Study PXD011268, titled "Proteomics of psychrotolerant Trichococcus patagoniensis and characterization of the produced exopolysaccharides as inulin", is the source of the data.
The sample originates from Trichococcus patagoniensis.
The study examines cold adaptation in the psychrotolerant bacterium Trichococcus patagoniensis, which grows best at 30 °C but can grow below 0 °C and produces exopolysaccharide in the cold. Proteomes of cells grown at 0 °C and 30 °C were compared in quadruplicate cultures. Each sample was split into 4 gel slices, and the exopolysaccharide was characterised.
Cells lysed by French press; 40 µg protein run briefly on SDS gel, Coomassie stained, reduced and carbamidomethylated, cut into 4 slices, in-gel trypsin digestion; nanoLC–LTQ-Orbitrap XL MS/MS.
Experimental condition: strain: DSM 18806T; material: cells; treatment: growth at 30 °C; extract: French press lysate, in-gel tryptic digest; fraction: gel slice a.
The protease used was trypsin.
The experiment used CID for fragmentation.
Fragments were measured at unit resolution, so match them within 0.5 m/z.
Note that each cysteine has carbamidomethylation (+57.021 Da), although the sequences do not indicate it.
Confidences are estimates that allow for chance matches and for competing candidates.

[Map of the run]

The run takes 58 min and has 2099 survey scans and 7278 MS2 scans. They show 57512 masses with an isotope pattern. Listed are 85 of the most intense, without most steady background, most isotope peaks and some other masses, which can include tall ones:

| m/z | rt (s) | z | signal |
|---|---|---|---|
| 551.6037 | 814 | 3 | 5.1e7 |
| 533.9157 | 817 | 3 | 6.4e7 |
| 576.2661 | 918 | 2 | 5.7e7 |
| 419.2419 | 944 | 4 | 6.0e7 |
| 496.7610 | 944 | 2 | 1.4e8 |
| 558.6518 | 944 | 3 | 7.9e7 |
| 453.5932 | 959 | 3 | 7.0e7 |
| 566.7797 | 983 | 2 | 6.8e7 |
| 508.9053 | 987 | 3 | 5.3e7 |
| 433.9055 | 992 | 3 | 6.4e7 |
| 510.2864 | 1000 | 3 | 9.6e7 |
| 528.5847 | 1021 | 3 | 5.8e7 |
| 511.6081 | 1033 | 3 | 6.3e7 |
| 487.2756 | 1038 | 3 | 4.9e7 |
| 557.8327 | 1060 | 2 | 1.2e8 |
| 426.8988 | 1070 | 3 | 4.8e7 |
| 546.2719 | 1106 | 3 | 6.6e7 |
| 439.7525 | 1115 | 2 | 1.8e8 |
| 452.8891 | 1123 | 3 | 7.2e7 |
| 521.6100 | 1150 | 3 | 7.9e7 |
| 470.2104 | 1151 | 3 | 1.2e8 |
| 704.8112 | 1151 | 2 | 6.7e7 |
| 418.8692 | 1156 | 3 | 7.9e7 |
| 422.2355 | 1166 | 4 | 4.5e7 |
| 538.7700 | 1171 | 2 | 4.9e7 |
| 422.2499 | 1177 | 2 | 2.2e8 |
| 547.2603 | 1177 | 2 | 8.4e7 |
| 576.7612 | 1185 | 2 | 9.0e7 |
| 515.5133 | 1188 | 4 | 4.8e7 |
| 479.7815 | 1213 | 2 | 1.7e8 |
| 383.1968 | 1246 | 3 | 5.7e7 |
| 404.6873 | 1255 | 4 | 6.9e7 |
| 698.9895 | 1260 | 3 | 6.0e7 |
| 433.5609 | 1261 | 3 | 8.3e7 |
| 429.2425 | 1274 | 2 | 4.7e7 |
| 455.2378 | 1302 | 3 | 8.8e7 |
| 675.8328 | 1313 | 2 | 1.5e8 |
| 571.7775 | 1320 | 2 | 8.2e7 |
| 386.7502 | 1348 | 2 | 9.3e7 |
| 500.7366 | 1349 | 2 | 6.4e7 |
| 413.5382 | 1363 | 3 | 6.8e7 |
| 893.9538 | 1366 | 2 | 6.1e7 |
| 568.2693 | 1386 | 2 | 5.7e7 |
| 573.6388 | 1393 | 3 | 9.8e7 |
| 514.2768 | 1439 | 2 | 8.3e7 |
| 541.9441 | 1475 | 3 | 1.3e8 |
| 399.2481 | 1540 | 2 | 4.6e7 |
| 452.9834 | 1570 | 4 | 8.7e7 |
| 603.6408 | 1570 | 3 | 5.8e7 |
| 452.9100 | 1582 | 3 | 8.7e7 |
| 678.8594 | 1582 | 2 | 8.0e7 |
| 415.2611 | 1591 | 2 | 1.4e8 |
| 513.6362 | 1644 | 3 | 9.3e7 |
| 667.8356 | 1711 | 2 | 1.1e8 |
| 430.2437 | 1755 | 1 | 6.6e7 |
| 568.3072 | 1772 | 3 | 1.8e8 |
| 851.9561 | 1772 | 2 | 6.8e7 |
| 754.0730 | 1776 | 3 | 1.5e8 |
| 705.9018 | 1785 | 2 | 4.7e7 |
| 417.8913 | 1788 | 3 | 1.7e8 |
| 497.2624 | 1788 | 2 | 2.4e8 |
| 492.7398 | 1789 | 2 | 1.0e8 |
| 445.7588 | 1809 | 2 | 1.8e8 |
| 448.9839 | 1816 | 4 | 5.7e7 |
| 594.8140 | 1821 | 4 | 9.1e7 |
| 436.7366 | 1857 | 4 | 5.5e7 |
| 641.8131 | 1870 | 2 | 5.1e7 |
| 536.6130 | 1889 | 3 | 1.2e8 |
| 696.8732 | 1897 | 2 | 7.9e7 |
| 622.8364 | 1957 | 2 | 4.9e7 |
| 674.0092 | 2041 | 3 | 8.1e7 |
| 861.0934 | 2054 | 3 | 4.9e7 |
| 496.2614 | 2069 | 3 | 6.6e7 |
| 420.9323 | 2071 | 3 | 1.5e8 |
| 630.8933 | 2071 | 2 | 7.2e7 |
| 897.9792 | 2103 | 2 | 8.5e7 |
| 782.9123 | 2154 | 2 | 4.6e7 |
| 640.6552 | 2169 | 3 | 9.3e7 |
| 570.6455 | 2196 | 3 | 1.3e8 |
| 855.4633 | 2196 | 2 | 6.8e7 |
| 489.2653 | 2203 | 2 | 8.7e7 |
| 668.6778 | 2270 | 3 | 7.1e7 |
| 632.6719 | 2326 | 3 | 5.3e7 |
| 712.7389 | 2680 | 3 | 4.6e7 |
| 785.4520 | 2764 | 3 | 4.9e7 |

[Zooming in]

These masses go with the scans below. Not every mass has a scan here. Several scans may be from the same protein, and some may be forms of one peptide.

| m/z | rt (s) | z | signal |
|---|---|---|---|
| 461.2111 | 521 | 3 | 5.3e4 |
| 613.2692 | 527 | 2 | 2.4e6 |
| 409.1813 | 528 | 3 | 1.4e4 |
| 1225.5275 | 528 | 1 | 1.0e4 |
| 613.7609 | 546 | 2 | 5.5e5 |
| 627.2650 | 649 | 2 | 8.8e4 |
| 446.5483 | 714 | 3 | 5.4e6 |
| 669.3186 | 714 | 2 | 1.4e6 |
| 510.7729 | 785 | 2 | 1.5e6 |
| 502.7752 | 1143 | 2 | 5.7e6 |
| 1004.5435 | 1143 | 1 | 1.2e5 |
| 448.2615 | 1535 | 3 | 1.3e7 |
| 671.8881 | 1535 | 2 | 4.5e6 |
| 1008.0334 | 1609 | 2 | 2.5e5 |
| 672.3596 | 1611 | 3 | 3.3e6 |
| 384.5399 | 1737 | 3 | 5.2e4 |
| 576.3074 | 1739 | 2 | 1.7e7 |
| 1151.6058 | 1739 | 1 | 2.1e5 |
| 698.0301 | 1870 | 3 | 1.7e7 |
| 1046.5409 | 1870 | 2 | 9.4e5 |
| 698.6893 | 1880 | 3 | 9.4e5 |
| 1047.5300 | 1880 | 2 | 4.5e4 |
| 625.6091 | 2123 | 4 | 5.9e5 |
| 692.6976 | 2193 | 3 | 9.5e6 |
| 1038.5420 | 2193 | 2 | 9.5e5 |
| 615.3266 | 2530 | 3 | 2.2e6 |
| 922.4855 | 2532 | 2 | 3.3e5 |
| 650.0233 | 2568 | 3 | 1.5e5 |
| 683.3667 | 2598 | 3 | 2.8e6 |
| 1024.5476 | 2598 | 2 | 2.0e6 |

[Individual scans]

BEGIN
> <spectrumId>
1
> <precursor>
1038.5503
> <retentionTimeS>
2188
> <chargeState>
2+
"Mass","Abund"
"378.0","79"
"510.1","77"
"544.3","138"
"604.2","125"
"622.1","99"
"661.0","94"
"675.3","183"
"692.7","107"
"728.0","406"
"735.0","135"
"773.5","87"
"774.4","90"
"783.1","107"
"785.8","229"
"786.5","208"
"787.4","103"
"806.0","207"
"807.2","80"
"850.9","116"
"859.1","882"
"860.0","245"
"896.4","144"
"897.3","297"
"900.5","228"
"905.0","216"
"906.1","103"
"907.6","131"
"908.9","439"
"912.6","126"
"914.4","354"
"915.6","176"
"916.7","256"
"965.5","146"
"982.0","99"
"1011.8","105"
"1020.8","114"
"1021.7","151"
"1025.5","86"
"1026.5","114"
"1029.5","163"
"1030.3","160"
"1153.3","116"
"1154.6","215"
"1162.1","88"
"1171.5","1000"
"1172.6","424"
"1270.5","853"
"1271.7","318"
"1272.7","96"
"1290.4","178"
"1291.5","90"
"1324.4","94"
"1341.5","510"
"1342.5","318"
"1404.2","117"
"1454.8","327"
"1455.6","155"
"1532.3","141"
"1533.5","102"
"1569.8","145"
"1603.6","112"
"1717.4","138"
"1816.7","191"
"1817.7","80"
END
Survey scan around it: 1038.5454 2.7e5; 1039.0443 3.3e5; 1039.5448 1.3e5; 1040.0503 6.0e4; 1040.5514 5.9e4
Fragment matches:
544.3: y5
914.4: y8
1171.5: y10
1270.5: y11
1341.5: y12
1454.8: y13
728.0: y13²⁺
1569.8: y14
859.1: y15²⁺
982.0: y17²⁺
622.1: b5
735.0: b6
806.0: b7
1290.4: b11
1603.6: b14
1816.7: b16
908.9: b16²⁺
965.5: b17²⁺
896.4: y8-H2O
897.3: y8-NH3
1025.5: y9-NH3
604.2: b5-H2O
1029.5: parent-H2O²⁺
807.2: b7 iso1
915.6: y8 iso1
1172.6: y10 iso1
1271.7: y11 iso1
1291.5: b11 iso1
1342.5: y12 iso1
1817.7: b16 iso1
Interpretation: LMDFDLAVEKQNQANVLK
ID confidence: firm, 99%
From: Phosphoribosylformylglycinamidine synthase subunit PurL (purL, A0A2T5IIH5)

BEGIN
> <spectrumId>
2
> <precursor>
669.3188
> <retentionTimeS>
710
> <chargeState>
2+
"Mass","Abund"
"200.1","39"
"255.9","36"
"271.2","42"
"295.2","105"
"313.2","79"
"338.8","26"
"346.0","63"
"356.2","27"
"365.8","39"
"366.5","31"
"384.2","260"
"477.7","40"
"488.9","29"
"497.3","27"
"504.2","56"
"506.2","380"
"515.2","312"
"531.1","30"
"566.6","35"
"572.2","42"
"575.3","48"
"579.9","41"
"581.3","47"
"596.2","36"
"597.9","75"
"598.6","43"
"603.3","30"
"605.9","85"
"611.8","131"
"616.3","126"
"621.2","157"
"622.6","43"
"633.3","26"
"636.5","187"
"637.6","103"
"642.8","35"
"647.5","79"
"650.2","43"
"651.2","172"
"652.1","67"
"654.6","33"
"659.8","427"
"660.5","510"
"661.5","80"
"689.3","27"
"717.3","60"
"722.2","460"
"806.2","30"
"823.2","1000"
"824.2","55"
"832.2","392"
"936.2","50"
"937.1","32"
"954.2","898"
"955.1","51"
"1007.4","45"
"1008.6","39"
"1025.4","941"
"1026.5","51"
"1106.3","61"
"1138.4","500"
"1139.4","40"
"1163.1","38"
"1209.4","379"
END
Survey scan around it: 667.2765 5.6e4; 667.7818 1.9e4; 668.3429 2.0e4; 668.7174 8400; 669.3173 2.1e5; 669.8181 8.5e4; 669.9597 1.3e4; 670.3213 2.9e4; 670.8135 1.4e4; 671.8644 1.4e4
Fragment matches:
346.0: y3
506.2: y4
621.2: y5
722.2: y6
823.2: y7
954.2: y8
477.7: y8²⁺
1025.4: y9
1138.4: y10
1209.4: y11
200.1: b2
313.2: b3
384.2: b4
515.2: b5
616.3: b6
717.3: b7
832.2: b8
1106.3: b10
806.2: y7-NH3
1007.4: y9-H2O
295.2: b3-H2O
497.3: b5-H2O
356.2: a4
689.3: a7
660.5: parent-H2O²⁺
824.2: y7 iso1
955.1: y8 iso1
1026.5: y9 iso1
1139.4: y10 iso1
Interpretation: KAIAMTTDCNGR
ID confidence: firm, 99%
From: Phosphoribosylformylglycinamidine synthase subunit PurL (purL, A0A2T5IIH5)

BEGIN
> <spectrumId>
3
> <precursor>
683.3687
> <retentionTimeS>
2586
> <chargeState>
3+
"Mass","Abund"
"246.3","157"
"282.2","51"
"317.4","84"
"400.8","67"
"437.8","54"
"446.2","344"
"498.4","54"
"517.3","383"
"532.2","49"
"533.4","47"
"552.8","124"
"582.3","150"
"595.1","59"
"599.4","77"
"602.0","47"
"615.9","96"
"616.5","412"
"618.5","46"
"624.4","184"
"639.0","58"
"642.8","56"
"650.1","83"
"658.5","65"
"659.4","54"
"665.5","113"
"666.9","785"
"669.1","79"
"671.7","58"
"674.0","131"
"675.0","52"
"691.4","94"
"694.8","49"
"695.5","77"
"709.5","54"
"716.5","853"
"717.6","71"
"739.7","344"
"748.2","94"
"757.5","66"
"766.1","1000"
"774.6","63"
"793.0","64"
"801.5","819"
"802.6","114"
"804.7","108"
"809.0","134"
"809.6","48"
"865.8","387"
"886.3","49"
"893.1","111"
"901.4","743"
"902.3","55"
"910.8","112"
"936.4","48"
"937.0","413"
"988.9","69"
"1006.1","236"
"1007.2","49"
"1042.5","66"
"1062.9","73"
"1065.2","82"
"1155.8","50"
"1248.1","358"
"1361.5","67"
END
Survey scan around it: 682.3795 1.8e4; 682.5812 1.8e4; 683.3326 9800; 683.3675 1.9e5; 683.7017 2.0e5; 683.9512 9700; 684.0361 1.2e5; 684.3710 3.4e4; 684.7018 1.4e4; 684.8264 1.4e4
Fragment matches:
446.2: y4
517.3: y5
642.8: y13²⁺
691.4: y14²⁺
748.2: y15²⁺
804.7: y16²⁺
886.3: y17²⁺
552.8: b4
666.9: b5
893.1: b7
1006.1: b8
532.2: b9²⁺
1248.1: b11
624.4: b11²⁺
1361.5: b12
716.5: b13²⁺
766.1: b14²⁺
801.5: b15²⁺
937.0: b18²⁺
669.1: y7-H2O
650.1: b5-NH3
639.0: a5
615.9: y6 or b11-H2O²⁺
1007.2: b8 iso1
Interpretation: YLYLNPEIGGQIAVAEAAR
ID confidence: firm, 99%
From: Phosphoribosylformylglycinamidine synthase subunit PurL (purL, A0A2T5IIH5)

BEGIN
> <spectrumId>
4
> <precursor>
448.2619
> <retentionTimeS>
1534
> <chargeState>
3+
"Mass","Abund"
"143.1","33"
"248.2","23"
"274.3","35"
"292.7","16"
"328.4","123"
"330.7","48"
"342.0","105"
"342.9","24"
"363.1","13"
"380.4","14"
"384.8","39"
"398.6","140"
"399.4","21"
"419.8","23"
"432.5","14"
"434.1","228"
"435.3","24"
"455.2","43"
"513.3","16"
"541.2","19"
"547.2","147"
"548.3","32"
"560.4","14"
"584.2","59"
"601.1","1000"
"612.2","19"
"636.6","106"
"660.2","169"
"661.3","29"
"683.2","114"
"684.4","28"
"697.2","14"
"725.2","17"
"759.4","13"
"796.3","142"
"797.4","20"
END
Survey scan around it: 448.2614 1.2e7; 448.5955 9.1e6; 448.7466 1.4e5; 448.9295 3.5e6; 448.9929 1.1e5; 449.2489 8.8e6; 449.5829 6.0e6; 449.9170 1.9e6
Fragment matches:
434.1: y4
547.2: y5
274.3: y5²⁺
660.2: y6
330.7: y6²⁺
759.4: y7
601.1: y11²⁺
636.6: y12²⁺
143.1: b2
584.2: b6
683.2: b7
342.0: b7²⁺
796.3: b8
398.6: b8²⁺
455.2: b9²⁺
661.3: y6 iso1
684.4: b7 iso1
797.4: b8 iso1
Interpretation: AAGDRIVLIGETK
ID confidence: firm, 99%
From: Phosphoribosylformylglycinamidine synthase subunit PurL (purL, A0A2T5IIH5)

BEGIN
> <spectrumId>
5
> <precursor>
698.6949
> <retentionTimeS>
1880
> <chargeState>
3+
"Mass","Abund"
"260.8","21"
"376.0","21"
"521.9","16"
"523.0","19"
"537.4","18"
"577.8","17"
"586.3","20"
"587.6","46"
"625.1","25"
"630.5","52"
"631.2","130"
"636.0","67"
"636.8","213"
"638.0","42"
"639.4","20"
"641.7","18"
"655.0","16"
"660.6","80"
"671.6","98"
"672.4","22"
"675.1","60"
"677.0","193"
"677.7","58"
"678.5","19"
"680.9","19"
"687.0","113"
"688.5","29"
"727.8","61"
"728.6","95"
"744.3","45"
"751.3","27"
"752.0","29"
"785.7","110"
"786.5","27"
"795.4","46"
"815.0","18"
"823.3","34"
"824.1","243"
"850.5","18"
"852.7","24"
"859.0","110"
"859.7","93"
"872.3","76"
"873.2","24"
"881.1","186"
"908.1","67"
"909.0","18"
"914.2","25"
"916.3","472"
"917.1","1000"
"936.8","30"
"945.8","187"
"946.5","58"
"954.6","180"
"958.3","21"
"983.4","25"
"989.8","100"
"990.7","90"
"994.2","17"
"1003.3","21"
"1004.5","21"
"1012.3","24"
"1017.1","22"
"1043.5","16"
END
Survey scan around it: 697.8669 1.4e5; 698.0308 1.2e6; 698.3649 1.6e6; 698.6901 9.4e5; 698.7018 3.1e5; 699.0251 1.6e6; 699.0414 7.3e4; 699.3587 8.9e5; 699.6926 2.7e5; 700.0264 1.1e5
Fragment matches:
795.4: y14²⁺
824.1: y15²⁺
881.1: y16²⁺
954.6: y17²⁺
636.8: y17³⁺
1012.3: y18²⁺
945.8: b17²⁺ or y17-H2O²⁺
Interpretation: ADFNGSELQKMELGKIEGK
ID confidence: firm, 99%
From: Phosphoribosylformylglycinamidine synthase subunit PurL (purL, A0A2T5IIH5)

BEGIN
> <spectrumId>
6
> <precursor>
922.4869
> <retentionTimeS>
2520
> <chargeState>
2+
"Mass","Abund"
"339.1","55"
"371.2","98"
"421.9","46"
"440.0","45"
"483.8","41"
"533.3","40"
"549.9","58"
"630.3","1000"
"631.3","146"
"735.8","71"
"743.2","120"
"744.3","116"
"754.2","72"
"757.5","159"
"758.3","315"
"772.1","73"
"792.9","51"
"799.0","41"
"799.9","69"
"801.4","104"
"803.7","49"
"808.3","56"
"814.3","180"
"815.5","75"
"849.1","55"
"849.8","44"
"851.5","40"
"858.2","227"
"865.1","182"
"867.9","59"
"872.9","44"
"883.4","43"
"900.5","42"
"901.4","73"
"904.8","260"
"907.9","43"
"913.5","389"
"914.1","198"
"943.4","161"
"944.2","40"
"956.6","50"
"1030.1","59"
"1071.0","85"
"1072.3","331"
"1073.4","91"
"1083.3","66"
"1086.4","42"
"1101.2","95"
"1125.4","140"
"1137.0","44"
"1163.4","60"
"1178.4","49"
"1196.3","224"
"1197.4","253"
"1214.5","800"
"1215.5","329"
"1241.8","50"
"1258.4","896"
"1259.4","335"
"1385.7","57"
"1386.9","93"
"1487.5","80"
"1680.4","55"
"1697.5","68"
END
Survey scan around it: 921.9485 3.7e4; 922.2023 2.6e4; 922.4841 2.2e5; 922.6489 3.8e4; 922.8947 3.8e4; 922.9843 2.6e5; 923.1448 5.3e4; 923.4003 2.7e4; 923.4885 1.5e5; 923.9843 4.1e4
Fragment matches:
533.3: y4
630.3: y5
743.2: y6
814.3: y7
943.4: y8
1072.3: y9
1258.4: y10
1487.5: y12
808.3: y13²⁺
858.2: y14²⁺
772.1: b6
901.4: b7
1101.2: b9
1214.5: b10
339.1: b3-H2O
440.0: b4-H2O
754.2: b6-H2O
883.4: b7-H2O
1083.3: b9-H2O
1196.3: b10-H2O
1197.4: b10-NH3
913.5: parent-H2O²⁺
914.1: parent-NH3²⁺
631.3: y5 iso1
815.5: y7 iso1
944.2: y8 iso1
1073.4: y9 iso1
1215.5: b10 iso1
1259.4: y10 iso1
Interpretation: EVQTKWEEAIPCLLK
ID confidence: firm, 99%
From: Phosphoribosylformylglycinamidine synthase subunit PurL (purL, A0A2T5IIH5)

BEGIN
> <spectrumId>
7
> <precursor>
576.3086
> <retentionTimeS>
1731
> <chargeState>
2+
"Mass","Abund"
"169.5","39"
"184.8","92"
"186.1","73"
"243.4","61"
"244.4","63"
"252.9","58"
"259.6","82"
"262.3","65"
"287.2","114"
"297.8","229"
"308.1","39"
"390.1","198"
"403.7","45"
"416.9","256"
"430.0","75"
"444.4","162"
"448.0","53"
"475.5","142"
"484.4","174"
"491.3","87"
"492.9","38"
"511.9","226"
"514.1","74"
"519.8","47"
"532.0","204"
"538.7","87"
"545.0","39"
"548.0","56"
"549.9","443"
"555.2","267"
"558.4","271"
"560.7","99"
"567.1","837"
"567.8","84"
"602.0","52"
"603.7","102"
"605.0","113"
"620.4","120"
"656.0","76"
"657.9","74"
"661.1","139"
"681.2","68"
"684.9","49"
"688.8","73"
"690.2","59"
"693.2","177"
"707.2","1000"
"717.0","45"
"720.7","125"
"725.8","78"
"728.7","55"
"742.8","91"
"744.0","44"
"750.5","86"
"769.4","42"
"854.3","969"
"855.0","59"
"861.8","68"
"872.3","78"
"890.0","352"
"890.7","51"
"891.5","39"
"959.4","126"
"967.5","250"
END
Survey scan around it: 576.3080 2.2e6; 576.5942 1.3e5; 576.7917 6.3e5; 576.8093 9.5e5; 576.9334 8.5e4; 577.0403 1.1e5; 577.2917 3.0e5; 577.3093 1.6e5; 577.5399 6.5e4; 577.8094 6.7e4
Fragment matches:
390.1: y3
491.3: y4
620.4: y5
707.2: y6
854.3: y7
967.5: y8
484.4: y8²⁺
184.8: b2
661.1: b6
890.0: b8
690.2: y6-NH3
514.1: b5-H2O
872.3: b8-H2O
959.4: b9-H2O
567.1: parent-H2O²⁺
Interpretation: ALLFSETQSR
ID confidence: firm, 99%
From: Phosphoribosylformylglycinamidine synthase subunit PurL (purL, A0A2T5IIH5)

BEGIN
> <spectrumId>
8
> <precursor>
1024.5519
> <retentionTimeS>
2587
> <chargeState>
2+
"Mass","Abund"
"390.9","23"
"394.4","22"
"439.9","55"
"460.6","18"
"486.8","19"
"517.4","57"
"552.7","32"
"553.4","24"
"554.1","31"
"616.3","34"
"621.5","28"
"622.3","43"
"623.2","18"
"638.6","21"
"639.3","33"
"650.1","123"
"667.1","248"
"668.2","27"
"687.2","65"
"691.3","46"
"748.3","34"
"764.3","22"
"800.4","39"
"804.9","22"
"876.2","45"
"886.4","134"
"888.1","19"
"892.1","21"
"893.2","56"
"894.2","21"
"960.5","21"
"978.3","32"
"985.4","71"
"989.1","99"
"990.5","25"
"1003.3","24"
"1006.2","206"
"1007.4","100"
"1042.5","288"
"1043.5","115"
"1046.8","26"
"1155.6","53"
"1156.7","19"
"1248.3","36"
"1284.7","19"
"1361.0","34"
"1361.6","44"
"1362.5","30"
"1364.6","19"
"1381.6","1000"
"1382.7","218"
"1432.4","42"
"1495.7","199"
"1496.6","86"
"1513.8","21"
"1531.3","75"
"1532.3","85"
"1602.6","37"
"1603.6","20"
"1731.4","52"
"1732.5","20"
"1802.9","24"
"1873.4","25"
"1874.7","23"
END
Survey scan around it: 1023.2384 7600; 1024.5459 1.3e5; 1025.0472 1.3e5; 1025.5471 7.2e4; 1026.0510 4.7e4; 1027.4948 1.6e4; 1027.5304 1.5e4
Same neutral mass as scan 3, in a different charge state and at about the same time. The peaks in common include scan 3's b8, b11, b12, y5, y14²⁺, y15²⁺, y16²⁺ and y17²⁺.
Fragment matches:
517.4: y5
616.3: y6
687.2: y7
800.4: y8
985.4: y10
1042.5: y11
1155.6: y12
1381.6: y14
691.3: y14²⁺
1495.7: y15
748.3: y15²⁺
804.9: y16²⁺
886.4: y17²⁺
439.9: b3
553.4: b4
667.1: b5
764.3: b6
893.2: b7
1006.2: b8
1248.3: b11
1361.6: b12
1602.6: b15
1802.9: b17
1364.6: y14-NH3
650.1: b5-NH3
876.2: b7-NH3
989.1: b8-NH3
1513.8: b14-H2O
639.3: a5
978.3: a8
668.2: b5 iso1
894.2: b7 iso1
1007.4: b8 iso1
1043.5: y11 iso1
1156.7: y12 iso1
1362.5: b12 iso1
1382.7: y14 iso1
1496.6: y15 iso1
1603.6: b15 iso1
Interpretation: YLYLNPEIGGQIAVAEAAR
ID confidence: firm, 99%
From: Phosphoribosylformylglycinamidine synthase subunit PurL (purL, A0A2T5IIH5)

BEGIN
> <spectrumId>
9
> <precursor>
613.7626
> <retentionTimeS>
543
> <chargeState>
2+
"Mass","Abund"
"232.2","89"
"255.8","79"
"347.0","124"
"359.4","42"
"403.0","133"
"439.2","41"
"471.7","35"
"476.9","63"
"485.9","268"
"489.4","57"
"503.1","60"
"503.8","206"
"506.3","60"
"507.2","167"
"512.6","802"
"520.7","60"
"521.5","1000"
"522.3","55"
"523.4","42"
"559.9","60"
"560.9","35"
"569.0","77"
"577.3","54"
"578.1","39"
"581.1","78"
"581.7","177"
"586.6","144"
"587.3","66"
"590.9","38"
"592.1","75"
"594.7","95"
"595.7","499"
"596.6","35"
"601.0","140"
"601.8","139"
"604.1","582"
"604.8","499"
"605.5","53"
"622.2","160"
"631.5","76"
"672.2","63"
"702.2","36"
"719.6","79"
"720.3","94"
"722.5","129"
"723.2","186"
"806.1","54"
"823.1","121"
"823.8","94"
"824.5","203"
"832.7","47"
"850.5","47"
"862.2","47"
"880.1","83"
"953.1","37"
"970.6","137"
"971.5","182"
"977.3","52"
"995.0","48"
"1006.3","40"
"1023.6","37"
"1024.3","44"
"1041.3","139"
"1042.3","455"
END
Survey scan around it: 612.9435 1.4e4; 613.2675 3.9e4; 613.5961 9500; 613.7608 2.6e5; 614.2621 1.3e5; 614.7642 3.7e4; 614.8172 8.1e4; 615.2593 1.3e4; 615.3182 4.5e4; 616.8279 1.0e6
Fragment matches:
232.2: y2
347.0: y3
507.2: y4
622.2: y5
723.2: y6
824.5: y7
971.5: y8
1042.3: y9
521.5: y9²⁺
403.0: b4
720.3: b7
880.1: b8
806.1: y7-H2O
587.3: b6-H2O
702.2: b7-H2O
862.2: b8-H2O
977.3: b9-H2O
577.3: a6
604.8: parent-H2O²⁺
Interpretation: AIAM(+15.99)TTDCN(+0.98)GR
ID confidence: firm, 99%
From: Phosphoribosylformylglycinamidine synthase subunit PurL (purL, A0A2T5IIH5)

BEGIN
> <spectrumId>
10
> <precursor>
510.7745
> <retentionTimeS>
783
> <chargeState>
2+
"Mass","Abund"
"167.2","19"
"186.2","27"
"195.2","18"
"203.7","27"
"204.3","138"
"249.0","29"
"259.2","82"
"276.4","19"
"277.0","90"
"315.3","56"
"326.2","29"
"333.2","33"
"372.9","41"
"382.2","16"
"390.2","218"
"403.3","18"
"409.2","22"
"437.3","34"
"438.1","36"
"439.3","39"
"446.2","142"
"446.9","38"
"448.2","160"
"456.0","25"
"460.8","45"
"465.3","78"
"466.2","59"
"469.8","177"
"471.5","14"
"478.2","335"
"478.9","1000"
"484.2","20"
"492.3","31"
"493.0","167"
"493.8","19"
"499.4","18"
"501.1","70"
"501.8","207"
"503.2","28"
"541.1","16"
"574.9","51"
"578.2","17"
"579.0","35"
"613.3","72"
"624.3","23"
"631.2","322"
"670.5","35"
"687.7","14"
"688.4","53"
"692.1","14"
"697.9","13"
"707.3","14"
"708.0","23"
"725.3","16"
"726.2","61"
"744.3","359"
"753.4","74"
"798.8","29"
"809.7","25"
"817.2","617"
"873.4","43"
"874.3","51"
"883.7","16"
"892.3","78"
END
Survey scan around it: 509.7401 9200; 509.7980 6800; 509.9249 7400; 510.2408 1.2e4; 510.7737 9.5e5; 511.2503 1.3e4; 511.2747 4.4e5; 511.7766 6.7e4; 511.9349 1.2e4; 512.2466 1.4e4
Fragment matches:
204.3: y2
333.2: y3
446.2: y4
631.2: y6
744.3: y7
873.4: y8
437.3: y8²⁺
277.0: b2
390.2: b3
688.4: b6
817.2: b7
874.3: b8
613.3: y6-H2O
259.2: b2-H2O
249.0: a2
501.8: parent-H2O²⁺
Interpretation: M(+15.99)ELGKIEGK
ID confidence: firm, 99%
From: Phosphoribosylformylglycinamidine synthase subunit PurL (purL, A0A2T5IIH5)

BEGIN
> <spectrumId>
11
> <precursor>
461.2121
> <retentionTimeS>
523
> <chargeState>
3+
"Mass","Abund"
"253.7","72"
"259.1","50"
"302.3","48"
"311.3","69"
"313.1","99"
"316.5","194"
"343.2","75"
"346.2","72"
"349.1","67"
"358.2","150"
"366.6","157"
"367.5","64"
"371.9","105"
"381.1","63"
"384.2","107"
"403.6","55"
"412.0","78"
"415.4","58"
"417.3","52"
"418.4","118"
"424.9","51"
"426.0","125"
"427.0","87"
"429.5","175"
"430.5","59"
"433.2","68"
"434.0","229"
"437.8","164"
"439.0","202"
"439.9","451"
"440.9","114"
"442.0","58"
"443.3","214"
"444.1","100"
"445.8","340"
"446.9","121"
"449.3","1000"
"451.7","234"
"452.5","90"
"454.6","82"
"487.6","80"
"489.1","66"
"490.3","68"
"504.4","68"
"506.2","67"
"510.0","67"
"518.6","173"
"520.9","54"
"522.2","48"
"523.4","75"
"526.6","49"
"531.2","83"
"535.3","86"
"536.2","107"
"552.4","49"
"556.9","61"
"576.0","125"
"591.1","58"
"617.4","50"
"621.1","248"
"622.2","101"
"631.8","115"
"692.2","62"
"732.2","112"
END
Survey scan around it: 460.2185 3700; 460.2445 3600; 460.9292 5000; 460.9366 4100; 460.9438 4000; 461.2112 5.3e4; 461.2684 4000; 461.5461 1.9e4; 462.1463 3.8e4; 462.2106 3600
Compared with scan 2, this peptide measures about 43.99 Da heavier. The peaks in common include scan 2's b3, b4, y3, y4 and y5.
Fragment matches:
346.2: y3
506.2: y4
621.1: y5
426.0: y7²⁺
535.3: y9²⁺
313.1: b3
384.2: b4
531.2: b5
439.0: b8²⁺
518.6: b9²⁺
576.0: b10²⁺
622.2: y5 iso1
Interpretation: KAIAM(+15.99)TT(+27.99)DCNGR
ID confidence: fair, 65%
Alternatives: KAIAM(+15.99)T(+27.99)TDCNGR (speculative, 20%)
From: Phosphoribosylformylglycinamidine synthase subunit PurL (purL, A0A2T5IIH5)

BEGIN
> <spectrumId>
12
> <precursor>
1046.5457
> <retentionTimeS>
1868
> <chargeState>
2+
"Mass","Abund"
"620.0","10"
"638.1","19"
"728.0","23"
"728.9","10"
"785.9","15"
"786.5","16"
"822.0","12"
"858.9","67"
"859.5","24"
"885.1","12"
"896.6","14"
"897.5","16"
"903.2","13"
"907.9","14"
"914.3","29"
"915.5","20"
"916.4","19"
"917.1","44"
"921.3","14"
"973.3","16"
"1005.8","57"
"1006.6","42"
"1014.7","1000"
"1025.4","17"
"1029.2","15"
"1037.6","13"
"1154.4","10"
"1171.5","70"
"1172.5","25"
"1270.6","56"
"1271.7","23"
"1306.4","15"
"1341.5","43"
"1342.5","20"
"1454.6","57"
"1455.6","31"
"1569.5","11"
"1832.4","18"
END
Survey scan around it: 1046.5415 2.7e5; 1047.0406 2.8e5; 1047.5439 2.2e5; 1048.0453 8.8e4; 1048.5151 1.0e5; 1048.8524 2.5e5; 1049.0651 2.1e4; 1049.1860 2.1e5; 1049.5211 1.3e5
Compared with scan 1, this peptide measures about 15.99 Da heavier. The peaks in common include that scan's y8, y10, y11, y12, y13, y13²⁺ and y15²⁺.
Fragment matches:
914.3: y8
1171.5: y10
1270.6: y11
1341.5: y12
1454.6: y13
728.0: y13²⁺
858.9: y15²⁺
915.5: y8 iso1
1172.5: y10 iso1
1271.7: y11 iso1
1342.5: y12 iso1
1455.6: y13 iso1
Interpretation: LM(+15.99)DFDLAVEKQNQANVLK
ID confidence: firm, 99%
From: Phosphoribosylformylglycinamidine synthase subunit PurL (purL, A0A2T5IIH5)

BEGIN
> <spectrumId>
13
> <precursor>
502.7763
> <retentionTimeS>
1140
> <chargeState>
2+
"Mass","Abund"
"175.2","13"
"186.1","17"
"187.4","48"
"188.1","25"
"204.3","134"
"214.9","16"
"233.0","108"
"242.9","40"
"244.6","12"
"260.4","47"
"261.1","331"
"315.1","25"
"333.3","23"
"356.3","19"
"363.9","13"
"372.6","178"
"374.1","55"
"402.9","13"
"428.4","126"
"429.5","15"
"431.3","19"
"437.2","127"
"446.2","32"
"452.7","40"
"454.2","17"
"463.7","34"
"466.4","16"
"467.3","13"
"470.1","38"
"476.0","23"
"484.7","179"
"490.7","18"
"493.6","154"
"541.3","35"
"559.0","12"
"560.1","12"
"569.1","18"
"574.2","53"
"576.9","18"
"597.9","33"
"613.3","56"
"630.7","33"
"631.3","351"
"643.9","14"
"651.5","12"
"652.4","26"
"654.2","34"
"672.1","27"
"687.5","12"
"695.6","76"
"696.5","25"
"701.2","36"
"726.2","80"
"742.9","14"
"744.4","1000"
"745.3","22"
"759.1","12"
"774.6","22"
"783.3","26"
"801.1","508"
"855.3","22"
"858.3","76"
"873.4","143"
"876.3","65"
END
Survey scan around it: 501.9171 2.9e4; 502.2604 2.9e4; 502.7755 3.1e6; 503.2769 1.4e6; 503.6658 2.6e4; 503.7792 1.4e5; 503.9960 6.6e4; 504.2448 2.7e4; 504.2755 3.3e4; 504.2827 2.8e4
Relative to scan 10, the neutral mass is about 16.00 Da lighter. The peaks in common include that scan's y2, y4, y6, y7, y8 and y8²⁺. Moved by the same mass: scan 10's b2 to 261.1, b3 to 374.1, b7 to 801.1, b8 to 858.3.
Fragment matches:
204.3: y2
446.2: y4
574.2: y5
631.3: y6
744.4: y7
372.6: y7²⁺
873.4: y8
437.2: y8²⁺
261.1: b2
374.1: b3
801.1: b7
858.3: b8
315.1: y3-H2O
613.3: y6-H2O
855.3: y8-H2O
428.4: y8-H2O²⁺
242.9: b2-H2O
541.3: b5-H2O
654.2: b6-H2O
783.3: b7-H2O
233.0: a2
493.6: parent-H2O²⁺
745.3: y7 iso1
Interpretation: MELGKIEGK
ID confidence: firm, 99%
From: Phosphoribosylformylglycinamidine synthase subunit PurL (purL, A0A2T5IIH5)

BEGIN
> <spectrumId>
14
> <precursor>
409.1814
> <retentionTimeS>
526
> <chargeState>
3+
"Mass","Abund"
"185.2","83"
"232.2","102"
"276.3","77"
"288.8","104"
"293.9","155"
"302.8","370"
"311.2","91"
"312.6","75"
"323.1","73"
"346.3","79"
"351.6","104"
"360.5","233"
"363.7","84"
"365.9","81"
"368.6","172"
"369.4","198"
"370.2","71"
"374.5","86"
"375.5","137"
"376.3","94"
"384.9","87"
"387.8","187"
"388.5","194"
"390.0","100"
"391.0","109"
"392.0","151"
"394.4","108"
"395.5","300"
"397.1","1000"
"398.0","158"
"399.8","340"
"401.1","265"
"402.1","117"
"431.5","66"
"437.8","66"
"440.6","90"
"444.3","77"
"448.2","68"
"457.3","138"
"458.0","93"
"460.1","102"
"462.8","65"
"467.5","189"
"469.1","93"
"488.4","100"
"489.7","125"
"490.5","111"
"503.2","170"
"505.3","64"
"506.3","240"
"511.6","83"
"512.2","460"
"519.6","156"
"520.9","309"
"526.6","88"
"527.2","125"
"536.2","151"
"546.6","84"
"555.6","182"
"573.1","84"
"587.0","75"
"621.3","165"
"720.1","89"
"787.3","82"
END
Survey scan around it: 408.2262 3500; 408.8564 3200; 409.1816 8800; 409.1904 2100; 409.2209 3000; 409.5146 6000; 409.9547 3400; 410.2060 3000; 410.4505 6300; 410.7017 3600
Against scan 2, this peptide measures about 112.10 Da lighter. Recurring here: scan 2's y3, y4 and y5.
Fragment matches:
232.2: y2
346.3: y3
506.3: y4
621.3: y5
311.2: y5²⁺
520.9: y9²⁺
185.2: b2
440.6: b8²⁺
512.2: y9-H2O²⁺
Interpretation: AIAM(+15.99)TTDCNGR
ID confidence: firm, 98%
From: Phosphoribosylformylglycinamidine synthase subunit PurL (purL, A0A2T5IIH5)

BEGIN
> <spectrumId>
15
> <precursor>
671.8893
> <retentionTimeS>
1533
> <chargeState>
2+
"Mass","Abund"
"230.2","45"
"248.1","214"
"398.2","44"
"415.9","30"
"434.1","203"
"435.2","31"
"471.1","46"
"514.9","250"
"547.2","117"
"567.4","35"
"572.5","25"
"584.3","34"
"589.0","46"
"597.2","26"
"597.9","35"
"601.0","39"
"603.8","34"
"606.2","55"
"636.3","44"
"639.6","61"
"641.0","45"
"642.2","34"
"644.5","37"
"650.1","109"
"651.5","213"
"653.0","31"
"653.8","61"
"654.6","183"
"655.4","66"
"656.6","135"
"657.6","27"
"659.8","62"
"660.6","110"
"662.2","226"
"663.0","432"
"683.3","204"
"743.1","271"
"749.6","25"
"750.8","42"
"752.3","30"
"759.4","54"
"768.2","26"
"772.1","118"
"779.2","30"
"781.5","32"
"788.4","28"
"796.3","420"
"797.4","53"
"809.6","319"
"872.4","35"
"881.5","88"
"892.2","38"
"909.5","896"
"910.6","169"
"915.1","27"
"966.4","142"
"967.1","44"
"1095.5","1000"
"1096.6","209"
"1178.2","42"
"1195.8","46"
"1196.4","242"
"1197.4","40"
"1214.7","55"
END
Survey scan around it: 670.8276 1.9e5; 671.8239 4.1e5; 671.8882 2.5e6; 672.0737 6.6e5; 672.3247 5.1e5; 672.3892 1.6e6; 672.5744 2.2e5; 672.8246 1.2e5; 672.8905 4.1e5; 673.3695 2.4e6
The same neutral mass as scan 4, in a different charge state and at about the same time. Recurring here: scan 4's b6, b7, b8, y4, y5, y7 and y12²⁺.
Fragment matches:
248.1: y2
434.1: y4
547.2: y5
759.4: y7
872.4: y8
514.9: y9²⁺
636.3: y12²⁺
471.1: b5
584.3: b6
683.3: b7
796.3: b8
909.5: b9
966.4: b10
1095.5: b11
1196.4: b12
881.5: a9
663.0: parent-H2O²⁺
435.2: y4 iso1
797.4: b8 iso1
910.6: b9 iso1
1096.6: b11 iso1
1197.4: b12 iso1
Interpretation: AAGDRIVLIGETK
ID confidence: firm, 99%
From: Phosphoribosylformylglycinamidine synthase subunit PurL (purL, A0A2T5IIH5)

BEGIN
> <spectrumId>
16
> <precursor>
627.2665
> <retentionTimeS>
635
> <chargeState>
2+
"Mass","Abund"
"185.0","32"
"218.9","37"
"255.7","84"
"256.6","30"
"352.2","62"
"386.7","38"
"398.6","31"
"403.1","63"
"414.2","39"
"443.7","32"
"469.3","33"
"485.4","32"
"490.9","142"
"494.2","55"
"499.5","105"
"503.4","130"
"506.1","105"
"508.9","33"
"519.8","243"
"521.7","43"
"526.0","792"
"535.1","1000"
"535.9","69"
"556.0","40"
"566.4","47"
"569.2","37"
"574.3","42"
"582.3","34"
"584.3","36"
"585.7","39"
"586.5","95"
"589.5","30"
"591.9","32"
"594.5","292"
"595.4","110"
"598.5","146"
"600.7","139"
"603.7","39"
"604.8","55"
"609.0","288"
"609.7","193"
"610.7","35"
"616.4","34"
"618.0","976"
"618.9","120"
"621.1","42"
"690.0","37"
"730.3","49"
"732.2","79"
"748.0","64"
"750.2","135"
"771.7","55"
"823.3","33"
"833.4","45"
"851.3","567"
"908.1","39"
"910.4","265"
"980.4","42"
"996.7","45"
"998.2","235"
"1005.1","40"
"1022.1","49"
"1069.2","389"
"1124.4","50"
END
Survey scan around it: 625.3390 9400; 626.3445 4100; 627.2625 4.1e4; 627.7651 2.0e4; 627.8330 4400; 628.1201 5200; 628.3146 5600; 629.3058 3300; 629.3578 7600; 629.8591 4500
Compared with scan 14, this peptide measures about 28.00 Da heavier. The peaks in common include that scan's b2, y4 and y5. Moved by the same mass, divided by the ion's charge: that scan's y9²⁺ to 535.1.
Fragment matches:
506.1: y4
621.1: y5
750.2: y6
851.3: y7
998.2: y8
499.5: y8²⁺
1069.2: y9
535.1: y9²⁺
185.0: b2
403.1: b4
908.1: b8
732.2: y6-H2O
526.0: y9-H2O²⁺
618.0: parent-H2O²⁺
Interpretation: AIAM(+15.99)TT(+27.99)DCNGR
ID confidence: good, 90%
From: Phosphoribosylformylglycinamidine synthase subunit PurL (purL, A0A2T5IIH5)

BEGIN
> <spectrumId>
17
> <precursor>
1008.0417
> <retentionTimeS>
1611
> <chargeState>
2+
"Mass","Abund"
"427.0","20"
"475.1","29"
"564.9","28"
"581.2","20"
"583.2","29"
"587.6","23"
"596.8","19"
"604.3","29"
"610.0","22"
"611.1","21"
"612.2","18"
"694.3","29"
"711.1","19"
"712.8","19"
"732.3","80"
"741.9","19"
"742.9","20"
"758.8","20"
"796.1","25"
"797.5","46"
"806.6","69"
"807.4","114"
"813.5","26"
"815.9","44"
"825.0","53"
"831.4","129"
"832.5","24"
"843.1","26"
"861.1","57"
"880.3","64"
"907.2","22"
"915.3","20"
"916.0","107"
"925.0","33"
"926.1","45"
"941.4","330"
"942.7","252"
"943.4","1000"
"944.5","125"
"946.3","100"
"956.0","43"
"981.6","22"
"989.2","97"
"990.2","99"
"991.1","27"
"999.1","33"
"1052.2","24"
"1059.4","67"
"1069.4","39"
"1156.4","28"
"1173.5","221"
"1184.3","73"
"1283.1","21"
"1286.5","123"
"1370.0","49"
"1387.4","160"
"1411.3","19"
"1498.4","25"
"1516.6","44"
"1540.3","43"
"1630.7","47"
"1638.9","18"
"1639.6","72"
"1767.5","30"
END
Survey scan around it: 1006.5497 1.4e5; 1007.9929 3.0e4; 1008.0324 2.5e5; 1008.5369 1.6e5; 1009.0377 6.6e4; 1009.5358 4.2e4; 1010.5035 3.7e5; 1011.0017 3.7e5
Fragment matches:
475.1: y4
732.3: y6
831.4: y7
946.3: y8
1059.4: y9
1173.5: y10
1286.5: y11
1387.4: y12
694.3: y12²⁺
1516.6: y13
1630.7: y14
815.9: y14²⁺
880.3: y15²⁺
916.0: y16²⁺
1069.4: b10
1184.3: b11
1639.6: b15
610.0: b6-H2O
711.1: b7-H2O
807.4: y14-NH3²⁺ or y14-H2O²⁺
999.1: parent-H2O²⁺
832.5: y7 iso1
Interpretation: IAAENETINLDVKEVQTK
ID confidence: firm, 99%
From: Phosphoribosylformylglycinamidine synthase subunit PurL (purL, A0A2T5IIH5)

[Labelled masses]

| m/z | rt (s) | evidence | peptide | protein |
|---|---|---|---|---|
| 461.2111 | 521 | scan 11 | KAIAM(+15.99)TT(+27.99)DCNGR (site uncertain) | purL |
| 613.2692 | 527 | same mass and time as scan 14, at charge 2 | AIAM(+15.99)TTDCNGR | purL |
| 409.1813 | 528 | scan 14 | AIAM(+15.99)TTDCNGR | purL |
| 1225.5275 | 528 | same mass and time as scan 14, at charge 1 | AIAM(+15.99)TTDCNGR | purL |
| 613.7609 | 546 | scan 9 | AIAM(+15.99)TTDCN(+0.98)GR | purL |
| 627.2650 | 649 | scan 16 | AIAM(+15.99)TT(+27.99)DCNGR | purL |
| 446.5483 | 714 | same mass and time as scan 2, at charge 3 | KAIAMTTDCNGR | purL |
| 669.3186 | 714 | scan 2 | KAIAMTTDCNGR | purL |
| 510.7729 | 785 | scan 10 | M(+15.99)ELGKIEGK | purL |
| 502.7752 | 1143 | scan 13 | MELGKIEGK | purL |
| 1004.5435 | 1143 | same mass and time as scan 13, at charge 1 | MELGKIEGK | purL |
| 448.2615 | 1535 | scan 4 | AAGDRIVLIGETK | purL |
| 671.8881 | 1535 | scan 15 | AAGDRIVLIGETK | purL |
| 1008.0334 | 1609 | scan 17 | IAAENETINLDVKEVQTK | purL |
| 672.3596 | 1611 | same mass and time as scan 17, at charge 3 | IAAENETINLDVKEVQTK | purL |
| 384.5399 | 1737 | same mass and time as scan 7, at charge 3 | ALLFSETQSR | purL |
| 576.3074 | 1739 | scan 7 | ALLFSETQSR | purL |
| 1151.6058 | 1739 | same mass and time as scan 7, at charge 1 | ALLFSETQSR | purL |
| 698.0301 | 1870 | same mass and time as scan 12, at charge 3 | LM(+15.99)DFDLAVEKQNQANVLK | purL |
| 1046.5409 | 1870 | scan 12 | LM(+15.99)DFDLAVEKQNQANVLK | purL |
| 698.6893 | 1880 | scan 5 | ADFNGSELQKMELGKIEGK | purL |
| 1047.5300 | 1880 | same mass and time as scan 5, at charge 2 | ADFNGSELQKMELGKIEGK | purL |
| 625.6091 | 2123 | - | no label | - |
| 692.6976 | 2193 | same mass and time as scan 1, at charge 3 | LMDFDLAVEKQNQANVLK | purL |
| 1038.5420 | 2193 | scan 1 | LMDFDLAVEKQNQANVLK | purL |
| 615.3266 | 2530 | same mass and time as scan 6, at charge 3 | EVQTKWEEAIPCLLK | purL |
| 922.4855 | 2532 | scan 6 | EVQTKWEEAIPCLLK | purL |
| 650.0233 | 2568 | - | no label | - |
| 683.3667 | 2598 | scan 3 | YLYLNPEIGGQIAVAEAAR | purL |
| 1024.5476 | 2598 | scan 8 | YLYLNPEIGGQIAVAEAAR | purL |

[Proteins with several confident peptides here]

- Scans 1, 2, 3, 4, 5, 6, 7, 8, 9, 10, 11, 12, 13, 14, 15, 16 and 17: 10 peptides of Phosphoribosylformylglycinamidine synthase subunit PurL (purL, A0A2T5IIH5). These scans cover residues 458-488, 577-626, 668-677 and 712-739 of its 742 residues.